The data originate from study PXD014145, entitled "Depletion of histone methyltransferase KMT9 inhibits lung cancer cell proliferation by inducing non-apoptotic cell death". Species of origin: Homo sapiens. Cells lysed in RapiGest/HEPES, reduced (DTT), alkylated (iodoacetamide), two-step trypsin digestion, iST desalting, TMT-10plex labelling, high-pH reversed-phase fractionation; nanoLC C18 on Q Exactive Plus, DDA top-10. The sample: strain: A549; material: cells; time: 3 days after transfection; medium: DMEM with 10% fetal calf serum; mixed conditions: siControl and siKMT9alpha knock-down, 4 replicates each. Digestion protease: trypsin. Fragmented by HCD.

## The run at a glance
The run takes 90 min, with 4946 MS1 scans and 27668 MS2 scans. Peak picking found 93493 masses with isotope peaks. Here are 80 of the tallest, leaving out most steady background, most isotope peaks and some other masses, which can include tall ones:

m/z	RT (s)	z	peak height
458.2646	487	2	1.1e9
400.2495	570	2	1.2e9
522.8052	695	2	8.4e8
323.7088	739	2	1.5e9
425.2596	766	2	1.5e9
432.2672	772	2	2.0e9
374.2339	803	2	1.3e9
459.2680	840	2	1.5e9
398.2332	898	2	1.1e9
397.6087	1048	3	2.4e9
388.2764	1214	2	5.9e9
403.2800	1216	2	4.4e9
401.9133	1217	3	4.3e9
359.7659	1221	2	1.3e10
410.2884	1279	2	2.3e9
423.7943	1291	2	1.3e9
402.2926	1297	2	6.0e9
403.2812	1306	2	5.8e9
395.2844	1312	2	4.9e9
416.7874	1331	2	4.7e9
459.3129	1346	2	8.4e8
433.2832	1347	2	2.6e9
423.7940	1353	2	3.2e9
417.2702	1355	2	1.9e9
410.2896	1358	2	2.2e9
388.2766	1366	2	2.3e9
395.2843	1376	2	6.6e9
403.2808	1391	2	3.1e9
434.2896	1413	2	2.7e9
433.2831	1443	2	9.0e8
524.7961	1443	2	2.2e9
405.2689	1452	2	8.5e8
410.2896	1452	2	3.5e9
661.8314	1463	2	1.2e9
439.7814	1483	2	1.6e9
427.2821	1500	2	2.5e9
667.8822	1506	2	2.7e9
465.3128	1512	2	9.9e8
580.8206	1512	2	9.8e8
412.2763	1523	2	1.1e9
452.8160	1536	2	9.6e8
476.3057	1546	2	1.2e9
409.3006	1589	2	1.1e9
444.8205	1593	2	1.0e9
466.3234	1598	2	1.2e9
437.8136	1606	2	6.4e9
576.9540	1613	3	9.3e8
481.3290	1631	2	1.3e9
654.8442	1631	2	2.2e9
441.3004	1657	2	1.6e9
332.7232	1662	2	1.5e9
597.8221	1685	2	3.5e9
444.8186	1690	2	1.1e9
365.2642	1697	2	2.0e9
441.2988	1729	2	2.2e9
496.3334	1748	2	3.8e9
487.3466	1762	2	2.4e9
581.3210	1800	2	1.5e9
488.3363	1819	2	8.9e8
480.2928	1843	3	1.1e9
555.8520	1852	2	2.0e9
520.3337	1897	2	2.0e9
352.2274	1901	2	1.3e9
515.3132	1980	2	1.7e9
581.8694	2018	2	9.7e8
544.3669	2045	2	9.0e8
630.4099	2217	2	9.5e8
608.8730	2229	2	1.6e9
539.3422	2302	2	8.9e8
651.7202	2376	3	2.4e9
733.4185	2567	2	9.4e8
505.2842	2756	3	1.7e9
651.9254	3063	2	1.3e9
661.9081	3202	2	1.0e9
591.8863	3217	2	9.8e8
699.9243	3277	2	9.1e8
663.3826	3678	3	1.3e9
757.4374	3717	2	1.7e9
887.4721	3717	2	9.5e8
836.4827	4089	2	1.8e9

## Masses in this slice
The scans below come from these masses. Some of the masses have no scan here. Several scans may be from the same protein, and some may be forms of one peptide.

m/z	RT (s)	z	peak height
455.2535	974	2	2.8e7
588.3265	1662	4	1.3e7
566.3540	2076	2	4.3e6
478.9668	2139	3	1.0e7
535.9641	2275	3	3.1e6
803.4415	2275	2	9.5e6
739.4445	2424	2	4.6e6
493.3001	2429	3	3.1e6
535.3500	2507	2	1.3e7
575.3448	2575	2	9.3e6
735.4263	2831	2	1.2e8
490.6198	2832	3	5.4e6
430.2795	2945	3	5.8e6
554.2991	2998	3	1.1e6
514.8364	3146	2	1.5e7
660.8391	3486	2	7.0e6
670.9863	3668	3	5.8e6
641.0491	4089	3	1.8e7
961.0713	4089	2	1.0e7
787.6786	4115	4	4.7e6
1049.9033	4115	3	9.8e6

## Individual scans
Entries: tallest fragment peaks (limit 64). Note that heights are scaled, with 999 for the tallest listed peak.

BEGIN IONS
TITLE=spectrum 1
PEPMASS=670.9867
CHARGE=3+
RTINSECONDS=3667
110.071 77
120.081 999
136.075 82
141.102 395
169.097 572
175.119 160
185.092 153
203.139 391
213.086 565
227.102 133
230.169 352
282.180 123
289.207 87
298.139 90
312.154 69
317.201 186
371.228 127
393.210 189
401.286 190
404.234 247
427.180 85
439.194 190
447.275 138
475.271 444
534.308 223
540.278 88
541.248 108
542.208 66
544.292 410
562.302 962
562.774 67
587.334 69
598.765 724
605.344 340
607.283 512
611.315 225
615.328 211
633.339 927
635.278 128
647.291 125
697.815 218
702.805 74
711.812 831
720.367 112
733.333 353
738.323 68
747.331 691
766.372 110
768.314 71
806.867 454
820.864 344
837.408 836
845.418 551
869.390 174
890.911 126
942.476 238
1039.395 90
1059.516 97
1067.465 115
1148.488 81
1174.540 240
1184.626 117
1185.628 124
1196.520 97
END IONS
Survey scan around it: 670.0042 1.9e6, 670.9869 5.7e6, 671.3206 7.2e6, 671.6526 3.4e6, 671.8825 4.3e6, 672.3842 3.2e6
Annotated peaks: -
Interpretation: no reliable match

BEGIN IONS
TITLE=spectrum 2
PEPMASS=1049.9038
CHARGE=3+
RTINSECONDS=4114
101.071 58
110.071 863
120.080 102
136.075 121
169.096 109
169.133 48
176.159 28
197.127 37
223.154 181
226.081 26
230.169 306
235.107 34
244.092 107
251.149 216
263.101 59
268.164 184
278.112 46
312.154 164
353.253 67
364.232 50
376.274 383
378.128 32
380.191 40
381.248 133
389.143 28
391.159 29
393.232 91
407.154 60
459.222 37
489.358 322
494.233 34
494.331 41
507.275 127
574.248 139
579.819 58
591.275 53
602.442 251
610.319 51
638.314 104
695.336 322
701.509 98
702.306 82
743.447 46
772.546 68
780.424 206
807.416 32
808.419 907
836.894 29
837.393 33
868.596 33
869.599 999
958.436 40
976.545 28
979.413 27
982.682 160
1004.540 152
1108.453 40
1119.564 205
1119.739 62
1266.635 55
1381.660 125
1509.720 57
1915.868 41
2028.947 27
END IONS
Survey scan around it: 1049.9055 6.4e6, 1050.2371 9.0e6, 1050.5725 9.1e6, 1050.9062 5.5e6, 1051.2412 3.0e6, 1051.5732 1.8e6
Annotated peaks:
- y1+, 376.274
- y2+, 489.358
- y3+, 602.442
- y4+, 701.509
- y5+, 772.546
- y6+, 869.599
- y7+, 982.682
- y8+, 1119.739
- b1+, 393.232
- b2+, 507.275
- b3+, 638.314
- b4+, 695.336
- b5+, 808.419
- b7+, 1004.540
- b8+, 1119.564
- b9+, 1266.635
- b10+, 1381.660
- b11+, 1509.720
- b14+, 1915.868
- b15+, 2028.947
- a3+, 610.319
- a5+, 780.424
- a7+, 976.545
- int. PA, 169.096
- int. PV-CO, 169.133
- int. PV, 197.127
- int. LH-CO, 223.154
- int. DF-CO, 235.107
- int. DQ, 244.092
- int. LH, 251.149
- int. DF, 263.101
- int. GLP, 268.164
- int. YN, 278.112
- int. PVD, 312.154
- int. LHL, 364.232
- int. DFD, 378.128
- int. ELH, 380.191
- int. LPAV, 381.248
- int. FDQ, 391.159
- int. DQY, 407.154
- int. PVDF, 459.222
- int. NELH, 494.233
- int. PAVIL, 494.331
- int. PVDFD, 574.248
- int. PVDFDQ, 702.306
- Q immonium, 101.071
- H immonium, 110.071
- F immonium, 120.080
- Y immonium, 136.075
- cleaved tag, 230.169
Interpretation: (+229.16)-YNMGLPVDFDQYNELHLPAVILK(+229.16), probability 0.99

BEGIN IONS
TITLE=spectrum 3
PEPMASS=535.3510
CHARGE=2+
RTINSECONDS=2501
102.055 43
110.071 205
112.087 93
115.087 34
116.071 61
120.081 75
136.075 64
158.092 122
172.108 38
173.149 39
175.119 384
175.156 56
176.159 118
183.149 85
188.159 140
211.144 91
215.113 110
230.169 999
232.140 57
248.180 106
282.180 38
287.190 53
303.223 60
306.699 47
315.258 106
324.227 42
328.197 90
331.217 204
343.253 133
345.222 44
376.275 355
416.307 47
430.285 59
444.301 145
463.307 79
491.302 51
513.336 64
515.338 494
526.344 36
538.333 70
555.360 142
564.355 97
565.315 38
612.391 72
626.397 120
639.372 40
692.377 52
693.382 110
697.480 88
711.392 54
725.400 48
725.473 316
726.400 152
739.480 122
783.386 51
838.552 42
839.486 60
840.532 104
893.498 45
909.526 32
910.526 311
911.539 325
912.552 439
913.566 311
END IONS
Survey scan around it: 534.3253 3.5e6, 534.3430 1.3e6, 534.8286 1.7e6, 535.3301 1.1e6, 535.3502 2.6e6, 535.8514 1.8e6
Annotated peaks:
- y1+, 175.119
- y2+, 232.140
- y3+, 345.222
- y5+, 555.360
- y6+, 626.397
- y7+, 739.480
- b1+, 331.217
- b2+, 444.301
- b3+, 515.338
- b4+, 612.391
- b5+, 725.473
- b6+, 838.552
- y1-NH3+, 158.092
- y2-NH3+, 215.113
- y3-NH3+, 328.197
- y5-NH3+, 538.333
- a1+, 303.223
- a2+, 416.307
- a5+, 697.480
- precursor-H2O++, 526.344
- int. IAP, 282.180
- int. PII, 324.227
- R-NH3 immonium, 112.087
- cleaved tag, 230.169
Interpretation: (+229.16)-TIAPIIGR, probability 0.99

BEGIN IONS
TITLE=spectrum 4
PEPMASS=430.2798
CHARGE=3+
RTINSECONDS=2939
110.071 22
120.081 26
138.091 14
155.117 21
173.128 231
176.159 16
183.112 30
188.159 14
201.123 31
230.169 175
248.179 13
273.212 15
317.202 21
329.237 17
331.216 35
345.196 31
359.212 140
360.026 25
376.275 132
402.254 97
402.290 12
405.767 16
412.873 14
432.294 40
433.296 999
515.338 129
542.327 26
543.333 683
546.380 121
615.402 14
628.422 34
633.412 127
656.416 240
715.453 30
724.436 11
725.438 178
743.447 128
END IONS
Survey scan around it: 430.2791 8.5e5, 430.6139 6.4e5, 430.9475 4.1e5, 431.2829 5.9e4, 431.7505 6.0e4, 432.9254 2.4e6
Annotated peaks:
- y1+, 376.275
- y2+, 433.296
- y3+, 546.380
- y4+, 633.412
- b1+, 359.212
- b3+, 543.333
- b4+, 656.416
- b5+, 743.447
- y4-H2O+, 615.402
- b5-H2O+, 725.438
- a1+, 331.216
- a2+, 402.254
- a3+, 515.338
- a4+, 628.422
- a5+, 715.453
- int. LS-CO, 173.128
- int. LS-H2O, 183.112
- int. LS, 201.123
- cleaved tag, 230.169
Interpretation: (+229.16)-EALLSIGK(+229.16), probability 0.99

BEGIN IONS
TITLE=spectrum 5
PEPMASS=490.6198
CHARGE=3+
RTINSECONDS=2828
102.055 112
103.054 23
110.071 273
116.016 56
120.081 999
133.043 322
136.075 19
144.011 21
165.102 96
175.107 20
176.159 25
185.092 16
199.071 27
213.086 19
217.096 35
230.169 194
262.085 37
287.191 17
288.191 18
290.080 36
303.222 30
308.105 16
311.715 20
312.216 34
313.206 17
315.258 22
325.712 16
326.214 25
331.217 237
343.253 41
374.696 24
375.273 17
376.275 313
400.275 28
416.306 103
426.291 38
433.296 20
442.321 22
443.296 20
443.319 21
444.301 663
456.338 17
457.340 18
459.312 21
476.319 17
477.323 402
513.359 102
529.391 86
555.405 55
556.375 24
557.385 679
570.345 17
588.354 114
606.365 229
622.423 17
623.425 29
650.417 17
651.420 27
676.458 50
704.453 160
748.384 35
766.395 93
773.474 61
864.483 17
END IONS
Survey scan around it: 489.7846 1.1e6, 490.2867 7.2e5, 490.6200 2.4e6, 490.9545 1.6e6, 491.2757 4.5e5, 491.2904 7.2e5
Annotated peaks:
- y1+, 376.275
- y2+, 477.323
- y3+, 606.365
- y4+, 766.395
- b1+, 331.217
- b2+, 444.301
- b3+, 557.385
- b4+, 704.453
- b5+, 864.483
- y2-H2O+, 459.312
- y3-H2O+, 588.354
- y4-H2O+, 748.384
- y4-H2O++, 374.696
- b2-H2O+, 426.291
- a1+, 303.222
- a2+, 416.306
- a3+, 529.391
- a4+, 676.458
- int. C(+57.02)E-CO, 262.085
- int. C(+57.02)E, 290.080
- int. FC(+57.02), 308.105
- E immonium, 102.055
- F immonium, 120.081
- C(cam) immonium, 133.043
- cleaved tag, 230.169
Interpretation: (+229.16)-TIIFC(+57.02)ETK(+229.16), probability 0.99

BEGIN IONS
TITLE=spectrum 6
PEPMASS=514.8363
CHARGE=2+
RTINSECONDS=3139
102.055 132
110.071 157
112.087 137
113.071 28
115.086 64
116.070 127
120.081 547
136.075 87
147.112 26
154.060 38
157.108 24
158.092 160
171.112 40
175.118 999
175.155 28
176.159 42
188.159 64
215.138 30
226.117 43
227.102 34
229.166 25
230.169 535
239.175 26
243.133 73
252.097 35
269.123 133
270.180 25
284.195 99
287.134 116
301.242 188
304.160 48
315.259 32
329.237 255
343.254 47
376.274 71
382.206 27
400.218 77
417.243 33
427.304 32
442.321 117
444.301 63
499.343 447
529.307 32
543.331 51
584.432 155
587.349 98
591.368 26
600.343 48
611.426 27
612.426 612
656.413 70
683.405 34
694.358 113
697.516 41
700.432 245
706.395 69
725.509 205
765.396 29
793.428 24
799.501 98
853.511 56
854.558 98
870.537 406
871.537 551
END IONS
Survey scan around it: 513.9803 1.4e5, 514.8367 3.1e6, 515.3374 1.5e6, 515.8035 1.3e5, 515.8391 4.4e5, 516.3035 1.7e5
Annotated peaks:
- y1+, 175.118
- y2+, 304.160
- y3+, 417.243
- y5+, 587.349
- y6+, 700.432
- b1+, 329.237
- b2+, 442.321
- b3+, 499.343
- b4+, 612.426
- b5+, 725.509
- b6+, 854.558
- y1-H2O+, 157.108
- y1-NH3+, 158.092
- y2-NH3+, 287.134
- y3-NH3+, 400.218
- y6-NH3+, 683.405
- a1+, 301.242
- a4+, 584.432
- a5+, 697.516
- int. LG, 171.112
- int. LE-CO, 215.138
- int. LE, 243.133
- int. LGL, 284.195
- E immonium, 102.055
- R-NH3 immonium, 112.087
- cleaved tag, 230.169
Interpretation: (+229.16)-VLGLLER, probability 0.99

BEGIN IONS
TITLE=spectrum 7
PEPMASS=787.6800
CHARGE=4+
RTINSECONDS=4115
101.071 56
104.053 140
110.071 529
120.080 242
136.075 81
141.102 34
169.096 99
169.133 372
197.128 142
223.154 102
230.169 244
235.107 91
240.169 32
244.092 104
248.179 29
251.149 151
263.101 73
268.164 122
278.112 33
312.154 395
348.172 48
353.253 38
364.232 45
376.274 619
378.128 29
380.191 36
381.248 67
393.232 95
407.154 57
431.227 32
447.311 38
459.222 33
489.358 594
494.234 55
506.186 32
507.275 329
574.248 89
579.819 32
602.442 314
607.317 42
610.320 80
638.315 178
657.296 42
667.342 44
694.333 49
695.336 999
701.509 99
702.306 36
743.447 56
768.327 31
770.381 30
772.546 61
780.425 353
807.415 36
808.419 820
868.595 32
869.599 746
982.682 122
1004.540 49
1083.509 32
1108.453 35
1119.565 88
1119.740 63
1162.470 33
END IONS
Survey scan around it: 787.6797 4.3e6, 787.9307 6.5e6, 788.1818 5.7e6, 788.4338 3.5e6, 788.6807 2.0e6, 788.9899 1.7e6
Same neutral mass as scan 2, in a different charge state and at about the same time. Shared peaks include scan 2's y1+, y2+, y3+, y4+, y5+, y6+, y7+ and y8+.
Annotated peaks:
- y1+, 376.274
- y2+, 489.358
- y3+, 602.442
- y4+, 701.509
- y5+, 772.546
- y6+, 869.599
- y7+, 982.682
- y8+, 1119.740
- b1+, 393.232
- b2+, 507.275
- b3+, 638.315
- b4+, 695.336
- b5+, 808.419
- b7+, 1004.540
- b8+, 1119.565
- b16++, 1083.509
- a3+, 610.320
- a4+, 667.342
- a5+, 780.425
- int. PA-CO, 141.102
- int. PA, 169.096
- int. PV-CO, 169.133
- int. PV, 197.128
- int. LH-CO, 223.154
- int. DF-CO, 235.107
- int. DQ, 244.092
- int. LH, 251.149
- int. DF, 263.101
- int. GLP, 268.164
- int. YN, 278.112
- int. PVD, 312.154
- int. LHL, 364.232
- int. DFD, 378.128
- int. ELH, 380.191
- int. LPAV, 381.248
- int. DQY, 407.154
- int. PVDF, 459.222
- int. NELH, 494.234
- int. DFDQ, 506.186
- int. PVDFD, 574.248
- int. PVDFDQ, 702.306
- Q immonium, 101.071
- M immonium, 104.053
- H immonium, 110.071
- F immonium, 120.080
- Y immonium, 136.075
- cleaved tag, 230.169
Interpretation: (+229.16)-YNMGLPVDFDQYNELHLPAVILK(+229.16), probability 0.99

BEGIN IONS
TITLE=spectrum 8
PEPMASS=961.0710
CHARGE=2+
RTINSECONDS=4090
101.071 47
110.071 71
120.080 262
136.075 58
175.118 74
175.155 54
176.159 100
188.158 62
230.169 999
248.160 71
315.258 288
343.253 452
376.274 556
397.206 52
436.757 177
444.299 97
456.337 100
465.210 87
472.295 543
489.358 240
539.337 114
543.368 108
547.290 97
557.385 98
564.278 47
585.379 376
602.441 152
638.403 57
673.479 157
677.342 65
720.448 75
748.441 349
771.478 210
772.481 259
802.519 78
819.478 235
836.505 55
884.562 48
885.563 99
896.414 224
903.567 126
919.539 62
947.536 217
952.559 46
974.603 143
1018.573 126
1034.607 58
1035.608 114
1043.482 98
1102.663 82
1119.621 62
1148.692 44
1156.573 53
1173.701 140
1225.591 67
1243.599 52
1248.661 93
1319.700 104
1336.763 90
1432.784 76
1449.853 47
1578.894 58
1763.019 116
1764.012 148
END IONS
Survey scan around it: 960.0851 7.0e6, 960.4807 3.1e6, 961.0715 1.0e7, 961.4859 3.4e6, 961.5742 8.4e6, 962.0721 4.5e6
Annotated peaks:
- y1+, 376.274
- y2+, 489.358
- y3+, 602.441
- y4+, 673.479
- y5+, 802.519
- y6+, 903.567
- y7+, 974.603
- y8+, 1102.663
- y9+, 1173.701
- y10+, 1336.763
- y11+, 1449.853
- y12+, 1578.894
- b1+, 343.253
- b2+, 472.295
- b3+, 585.379
- b4+, 748.441
- b5+, 819.478
- b6+, 947.536
- b7+, 1018.573
- b8+, 1119.621
- b9+, 1248.661
- b10+, 1319.700
- b11+, 1432.784
- y6-H2O+, 885.563
- a1+, 315.258
- a2+, 444.299
- a3+, 557.385
- a4+, 720.448
- a6+, 919.539
- precursor-NH3++, 952.559
- Q immonium, 101.071
- Y immonium, 136.075
- cleaved tag, 230.169
Interpretation: (+229.16)-LELYAQATEALLK(+229.16), probability 0.99

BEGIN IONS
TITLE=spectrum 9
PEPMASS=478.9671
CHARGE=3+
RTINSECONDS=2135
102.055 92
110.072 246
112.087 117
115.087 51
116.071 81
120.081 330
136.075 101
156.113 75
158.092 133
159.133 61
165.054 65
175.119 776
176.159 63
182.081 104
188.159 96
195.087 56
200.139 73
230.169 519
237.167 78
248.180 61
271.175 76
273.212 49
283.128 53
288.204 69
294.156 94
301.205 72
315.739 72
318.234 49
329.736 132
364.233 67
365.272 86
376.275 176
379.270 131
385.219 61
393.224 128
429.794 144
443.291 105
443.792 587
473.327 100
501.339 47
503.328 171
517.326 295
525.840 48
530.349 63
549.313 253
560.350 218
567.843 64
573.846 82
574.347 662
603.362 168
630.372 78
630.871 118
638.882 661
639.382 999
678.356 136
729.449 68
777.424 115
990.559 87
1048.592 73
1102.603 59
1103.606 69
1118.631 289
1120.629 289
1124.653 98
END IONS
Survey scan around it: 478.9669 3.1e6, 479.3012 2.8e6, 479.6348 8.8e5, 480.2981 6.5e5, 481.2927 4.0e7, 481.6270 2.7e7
Annotated peaks:
- y1+, 175.119
- y2+, 288.204
- y4+, 549.313
- y5+, 678.356
- y6+, 777.424
- y7++, 567.843
- b1+, 301.205
- b2++, 329.736
- b3++, 379.270
- b4++, 443.792
- b5++, 517.326
- b6++, 574.347
- y1-NH3+, 158.092
- y2-NH3+, 271.175
- y3-NH3+, 385.219
- a1+, 273.212
- E immonium, 102.055
- R-NH3 immonium, 112.087
- F immonium, 120.081
- cleaved tag, 230.169
Interpretation: (+229.16)-AK(+229.16)VEFNIR, probability 0.99

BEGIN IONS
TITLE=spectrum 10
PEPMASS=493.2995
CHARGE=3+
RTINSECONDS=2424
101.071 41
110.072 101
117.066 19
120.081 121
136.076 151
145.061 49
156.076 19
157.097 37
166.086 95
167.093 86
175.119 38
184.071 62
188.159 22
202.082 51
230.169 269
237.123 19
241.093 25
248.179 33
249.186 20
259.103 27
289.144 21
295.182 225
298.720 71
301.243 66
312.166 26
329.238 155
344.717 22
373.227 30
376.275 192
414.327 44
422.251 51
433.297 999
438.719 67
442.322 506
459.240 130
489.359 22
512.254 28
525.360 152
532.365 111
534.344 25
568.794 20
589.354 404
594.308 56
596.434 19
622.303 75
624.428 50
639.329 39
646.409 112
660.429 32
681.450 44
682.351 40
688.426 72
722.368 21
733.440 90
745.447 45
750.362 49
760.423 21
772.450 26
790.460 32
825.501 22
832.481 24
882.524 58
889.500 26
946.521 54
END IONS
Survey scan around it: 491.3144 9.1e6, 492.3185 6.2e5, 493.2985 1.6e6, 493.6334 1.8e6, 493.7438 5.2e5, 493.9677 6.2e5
Annotated peaks:
- y1+, 376.275
- y2+, 433.297
- y3+, 532.365
- y5+, 646.409
- y6+, 733.440
- y7+, 790.460
- b1+, 329.238
- b2+, 442.322
- b3+, 589.354
- b4+, 688.426
- b5+, 745.447
- b6+, 832.481
- b7+, 889.500
- b8+, 946.521
- y7-H2O+, 772.450
- b3-CH4SO+, 525.360
- b4-CH4SO+, 624.428
- b5-CH4SO+, 681.450
- b7-CH4SO+, 825.501
- b8-CH4SO+, 882.524
- a1+, 301.243
- a2+, 414.327
- a4+, 660.429
- int. GS-CO, 117.066
- int. GS, 145.061
- int. VG, 157.097
- int. GSG-H2O, 184.071
- int. GSG, 202.082
- int. GSGG, 259.103
- cleaved tag, 230.169
Interpretation: (+229.16)-VIM(+15.99)VGSGGVGK(+229.16), probability 0.99

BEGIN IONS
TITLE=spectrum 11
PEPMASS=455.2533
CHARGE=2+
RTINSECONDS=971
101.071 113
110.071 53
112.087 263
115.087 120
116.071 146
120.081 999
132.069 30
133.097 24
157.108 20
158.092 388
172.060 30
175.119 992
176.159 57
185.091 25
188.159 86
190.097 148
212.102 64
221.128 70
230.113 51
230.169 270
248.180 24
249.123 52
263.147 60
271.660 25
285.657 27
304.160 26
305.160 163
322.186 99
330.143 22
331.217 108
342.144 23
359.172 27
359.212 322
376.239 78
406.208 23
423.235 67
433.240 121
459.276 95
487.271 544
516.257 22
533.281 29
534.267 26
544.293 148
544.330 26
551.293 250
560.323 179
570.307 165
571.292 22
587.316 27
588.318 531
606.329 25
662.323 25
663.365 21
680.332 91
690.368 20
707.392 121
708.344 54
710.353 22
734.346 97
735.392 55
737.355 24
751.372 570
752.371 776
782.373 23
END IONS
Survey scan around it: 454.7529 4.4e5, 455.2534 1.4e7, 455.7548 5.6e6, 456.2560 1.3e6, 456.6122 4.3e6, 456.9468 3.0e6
Annotated peaks: -
Interpretation: no reliable match

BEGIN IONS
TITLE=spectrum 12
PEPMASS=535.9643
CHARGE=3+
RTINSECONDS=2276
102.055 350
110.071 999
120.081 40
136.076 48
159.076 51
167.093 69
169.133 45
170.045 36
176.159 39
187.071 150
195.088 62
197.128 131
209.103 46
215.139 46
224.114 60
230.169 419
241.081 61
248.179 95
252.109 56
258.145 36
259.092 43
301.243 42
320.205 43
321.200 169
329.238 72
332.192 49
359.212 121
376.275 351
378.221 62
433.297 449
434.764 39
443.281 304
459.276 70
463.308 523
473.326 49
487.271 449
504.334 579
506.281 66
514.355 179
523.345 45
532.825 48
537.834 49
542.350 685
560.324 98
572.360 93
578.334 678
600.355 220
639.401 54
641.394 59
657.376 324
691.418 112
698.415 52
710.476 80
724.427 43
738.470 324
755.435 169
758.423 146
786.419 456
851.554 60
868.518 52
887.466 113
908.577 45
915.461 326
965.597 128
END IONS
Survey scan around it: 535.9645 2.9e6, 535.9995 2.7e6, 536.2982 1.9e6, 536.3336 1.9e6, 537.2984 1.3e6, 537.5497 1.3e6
Annotated peaks:
- y1+, 376.275
- y2+, 463.308
- y3+, 578.334
- y4+, 691.418
- b1+, 359.212
- b2+, 487.271
- b3+, 600.355
- b4+, 657.376
- b5+, 786.419
- b6+, 915.461
- y3-H2O+, 560.324
- a2+, 459.276
- a3+, 572.360
- a5+, 758.423
- a6+, 887.466
- E immonium, 102.055
- cleaved tag, 230.169
Interpretation: (+229.16)-EQLGEEIDSK(+229.16), probability 0.99
Another precursor seems to contribute: (+229.16)-VNVPVIGGHAGK(+229.16) (3+), giving y2+ 433.297, b2+ 443.281, y3+ 504.334, b3+ 542.350, b4+ 639.401, y4+ 641.394, y5+ 698.415, b5+ 738.470, y6+ 755.435, b6+ 851.554, y7+ 868.518, b7+ 908.577, b8+ 965.597

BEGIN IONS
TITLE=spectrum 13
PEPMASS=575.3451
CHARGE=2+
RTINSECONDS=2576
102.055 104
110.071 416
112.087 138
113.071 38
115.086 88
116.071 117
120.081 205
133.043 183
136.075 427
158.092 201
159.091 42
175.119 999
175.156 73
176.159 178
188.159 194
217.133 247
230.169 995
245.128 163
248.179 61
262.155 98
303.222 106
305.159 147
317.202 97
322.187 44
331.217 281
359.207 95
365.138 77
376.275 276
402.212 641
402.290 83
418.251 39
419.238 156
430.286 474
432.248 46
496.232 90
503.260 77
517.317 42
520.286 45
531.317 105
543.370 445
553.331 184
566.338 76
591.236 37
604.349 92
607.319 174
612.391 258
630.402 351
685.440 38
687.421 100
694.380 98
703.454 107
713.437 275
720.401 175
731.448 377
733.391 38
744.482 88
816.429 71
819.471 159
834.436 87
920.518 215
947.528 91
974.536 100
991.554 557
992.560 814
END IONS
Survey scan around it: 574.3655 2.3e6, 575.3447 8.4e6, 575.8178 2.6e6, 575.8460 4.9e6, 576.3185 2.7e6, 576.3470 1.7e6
Annotated peaks:
- y1+, 175.119
- y2+, 322.187
- y3+, 419.238
- y4+, 520.286
- y5+, 607.319
- y6+, 720.401
- y7+, 819.471
- b1+, 331.217
- b2+, 430.286
- b3+, 543.370
- b4+, 630.402
- b5+, 731.448
- y1-NH3+, 158.092
- y2-NH3+, 305.159
- y3-NH3+, 402.212
- y4-NH3+, 503.260
- b4-H2O+, 612.391
- b5-H2O+, 713.437
- a1+, 303.222
- a2+, 402.290
- a5+, 703.454
- precursor-H2O++, 566.338
- int. PF-CO, 217.133
- int. PF, 245.128
- R-NH3 immonium, 112.087
- F immonium, 120.081
- cleaved tag, 230.169
Interpretation: (+229.16)-TVLSTPFR, probability 0.99

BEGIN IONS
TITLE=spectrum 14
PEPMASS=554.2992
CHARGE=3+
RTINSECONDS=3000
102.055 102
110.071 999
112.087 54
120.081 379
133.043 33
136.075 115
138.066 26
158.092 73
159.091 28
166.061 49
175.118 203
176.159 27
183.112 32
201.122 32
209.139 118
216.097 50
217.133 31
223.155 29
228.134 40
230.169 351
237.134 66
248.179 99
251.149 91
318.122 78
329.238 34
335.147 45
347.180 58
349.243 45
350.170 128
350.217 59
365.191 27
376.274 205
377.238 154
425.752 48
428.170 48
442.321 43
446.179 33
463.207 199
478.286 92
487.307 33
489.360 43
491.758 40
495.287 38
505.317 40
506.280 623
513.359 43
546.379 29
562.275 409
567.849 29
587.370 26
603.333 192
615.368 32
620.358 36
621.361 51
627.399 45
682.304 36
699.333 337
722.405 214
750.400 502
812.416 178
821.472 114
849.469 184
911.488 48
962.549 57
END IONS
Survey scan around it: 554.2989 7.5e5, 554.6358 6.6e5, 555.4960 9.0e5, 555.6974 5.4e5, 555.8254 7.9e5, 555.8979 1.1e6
Annotated peaks:
- y1+, 175.118
- y2+, 335.147
- y3+, 463.207
- y4+, 562.275
- y5+, 699.333
- y5++, 350.170
- y6+, 812.416
- y7+, 911.488
- b1+, 377.238
- b2+, 506.280
- b3+, 603.333
- b4+, 750.400
- b5+, 849.469
- b6+, 962.549
- y1-NH3+, 158.092
- y2-NH3+, 318.122
- y3-NH3+, 446.179
- y5-NH3+, 682.304
- a1+, 349.243
- a2+, 478.286
- a4+, 722.405
- a5+, 821.472
- int. HV-CO, 209.139
- int. LH-CO, 223.155
- int. VQ, 228.134
- int. HV, 237.134
- int. LH, 251.149
- int. VLH, 350.217
- int. HVQ, 365.191
- E immonium, 102.055
- H immonium, 110.071
- R-NH3 immonium, 112.087
- F immonium, 120.081
- C(cam) immonium, 133.043
- cleaved tag, 230.169
Interpretation: (+229.16)-FEPFVLHVQC(+57.02)R, probability 0.99

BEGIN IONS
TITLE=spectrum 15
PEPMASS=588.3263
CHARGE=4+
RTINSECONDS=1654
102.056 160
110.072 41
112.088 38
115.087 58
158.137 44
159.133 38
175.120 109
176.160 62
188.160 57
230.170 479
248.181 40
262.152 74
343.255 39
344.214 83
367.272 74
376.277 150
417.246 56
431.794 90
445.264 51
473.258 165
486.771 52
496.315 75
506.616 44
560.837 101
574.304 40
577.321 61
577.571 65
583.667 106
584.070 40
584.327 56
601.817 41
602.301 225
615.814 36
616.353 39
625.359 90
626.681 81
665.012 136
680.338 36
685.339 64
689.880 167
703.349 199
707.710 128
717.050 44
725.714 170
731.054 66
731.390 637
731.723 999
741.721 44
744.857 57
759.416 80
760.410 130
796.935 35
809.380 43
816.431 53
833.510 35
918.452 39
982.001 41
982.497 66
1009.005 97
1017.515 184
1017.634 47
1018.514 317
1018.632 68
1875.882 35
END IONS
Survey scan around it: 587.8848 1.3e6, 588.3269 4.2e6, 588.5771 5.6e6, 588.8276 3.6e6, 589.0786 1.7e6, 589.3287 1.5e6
Annotated peaks:
- y1+, 376.277
- y2++, 367.272
- y3++, 431.794
- y4++, 496.315
- y5++, 560.837
- y6++, 625.359
- y7++, 689.880
- y10+++, 583.667
- y11+++, 626.681
- b1+, 344.214
- b2+, 473.258
- b3+, 602.301
- b4+, 703.349
- b5+, 816.431
- b6++, 486.771
- b8++, 615.814
- b9++, 680.338
- b10++, 744.857
- b11++, 809.380
- y6-H2O++, 616.353
- y8-NH3++, 759.416
- b4-H2O+, 685.339
- a2+, 445.264
- a3+, 574.304
- precursor-NH3++++, 584.070
- E immonium, 102.056
- R-NH3 immonium, 112.088
- cleaved tag, 230.170
Interpretation: (+229.16)-NEETLREEEEEK(+229.16)K(+229.16), probability 0.99

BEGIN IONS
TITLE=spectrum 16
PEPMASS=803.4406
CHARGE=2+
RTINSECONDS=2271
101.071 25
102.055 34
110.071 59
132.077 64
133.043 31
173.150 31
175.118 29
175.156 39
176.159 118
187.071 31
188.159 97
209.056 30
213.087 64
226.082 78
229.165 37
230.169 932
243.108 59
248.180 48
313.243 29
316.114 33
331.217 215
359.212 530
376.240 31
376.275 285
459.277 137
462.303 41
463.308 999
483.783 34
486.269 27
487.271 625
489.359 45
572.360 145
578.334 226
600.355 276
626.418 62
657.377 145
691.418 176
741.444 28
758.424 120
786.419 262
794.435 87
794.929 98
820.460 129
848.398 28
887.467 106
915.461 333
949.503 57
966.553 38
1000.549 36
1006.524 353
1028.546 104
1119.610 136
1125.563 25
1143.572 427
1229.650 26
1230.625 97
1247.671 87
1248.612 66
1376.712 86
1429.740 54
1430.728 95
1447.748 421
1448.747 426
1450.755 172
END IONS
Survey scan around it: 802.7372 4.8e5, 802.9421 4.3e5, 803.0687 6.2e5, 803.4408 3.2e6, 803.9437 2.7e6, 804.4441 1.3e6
The same neutral mass as scan 12, at another charge and at about the same time. Shared peaks include that scan's b3+, b4+, b5+, b6+, y1+, y2+, y3+ and y4+.
Annotated peaks:
- y1+, 376.275
- y2+, 463.308
- y3+, 578.334
- y4+, 691.418
- y5+, 820.460
- y6+, 949.503
- y7+, 1006.524
- y8+, 1119.610
- y9+, 1247.671
- b1+, 359.212
- b2+, 487.271
- b3+, 600.355
- b4+, 657.377
- b5+, 786.419
- b6+, 915.461
- b7+, 1028.546
- b8+, 1143.572
- y9-H2O+, 1229.650
- b8-H2O+, 1125.563
- a1+, 331.217
- a2+, 459.277
- a3+, 572.360
- a5+, 758.424
- a6+, 887.467
- a7+, 1000.549
- precursor-H2O++, 794.435
- precursor-NH3++, 794.929
- int. GE, 187.071
- int. GEE, 316.114
- Q immonium, 101.071
- E immonium, 102.055
- cleaved tag, 230.169
Interpretation: (+229.16)-EQLGEEIDSK(+229.16), probability 0.99

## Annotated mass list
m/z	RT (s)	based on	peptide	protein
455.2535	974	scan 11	unassigned	-
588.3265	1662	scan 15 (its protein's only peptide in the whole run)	(+229.16)-NEETLREEEEEK(+229.16)K(+229.16)	MRPS25 (rests on one peptide)
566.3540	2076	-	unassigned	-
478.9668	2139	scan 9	(+229.16)-AK(+229.16)VEFNIR	SERBP1
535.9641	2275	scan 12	(+229.16)-EQLGEEIDSK(+229.16)	DDX21
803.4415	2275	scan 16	(+229.16)-EQLGEEIDSK(+229.16)	DDX21
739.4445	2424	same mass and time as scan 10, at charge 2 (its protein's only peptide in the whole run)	(+229.16)-VIM(+15.99)VGSGGVGK(+229.16)	RALA (or a close relative) (rests on one peptide)
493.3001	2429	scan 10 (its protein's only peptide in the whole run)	(+229.16)-VIM(+15.99)VGSGGVGK(+229.16)	RALA (or a close relative) (rests on one peptide)
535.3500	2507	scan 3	(+229.16)-TIAPIIGR	CDC5L
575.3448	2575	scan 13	(+229.16)-TVLSTPFR	CDC5L
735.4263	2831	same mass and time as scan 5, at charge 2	(+229.16)-TIIFC(+57.02)ETK(+229.16)	DDX21
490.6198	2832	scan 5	(+229.16)-TIIFC(+57.02)ETK(+229.16)	DDX21
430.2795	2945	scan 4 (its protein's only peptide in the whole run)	(+229.16)-EALLSIGK(+229.16)	FAM136A (rests on one peptide)
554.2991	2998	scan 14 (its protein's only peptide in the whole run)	(+229.16)-FEPFVLHVQC(+57.02)R	TYW3 (rests on one peptide)
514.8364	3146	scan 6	(+229.16)-VLGLLER	EARS2
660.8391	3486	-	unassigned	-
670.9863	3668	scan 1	unassigned	-
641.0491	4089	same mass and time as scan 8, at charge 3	(+229.16)-LELYAQATEALLK(+229.16)	EARS2
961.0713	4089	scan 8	(+229.16)-LELYAQATEALLK(+229.16)	EARS2
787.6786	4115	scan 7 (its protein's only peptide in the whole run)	(+229.16)-YNMGLPVDFDQYNELHLPAVILK(+229.16)	ARHGAP1 (rests on one peptide)
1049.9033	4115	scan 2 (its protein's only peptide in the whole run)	(+229.16)-YNMGLPVDFDQYNELHLPAVILK(+229.16)	ARHGAP1 (rests on one peptide)

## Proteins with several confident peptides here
- Scans 3 and 13: 2 peptides of Cell division cycle 5-like protein (CDC5L, Q99459). These scans cover residues 84-91 and 407-414 of its 802 residues.
- Scans 5, 12 and 16: 2 peptides of Nucleolar RNA helicase 2 (DDX21, Q9NR30). These scans cover residues 441-448 and 659-668 of its 783 residues.
- Scans 6 and 8: 2 peptides of Nondiscriminating glutamyl-tRNA synthetase EARS2, mitochondrial (EARS2, Q5JPH6). These scans cover residues 121-133 and 449-455 of its 523 residues.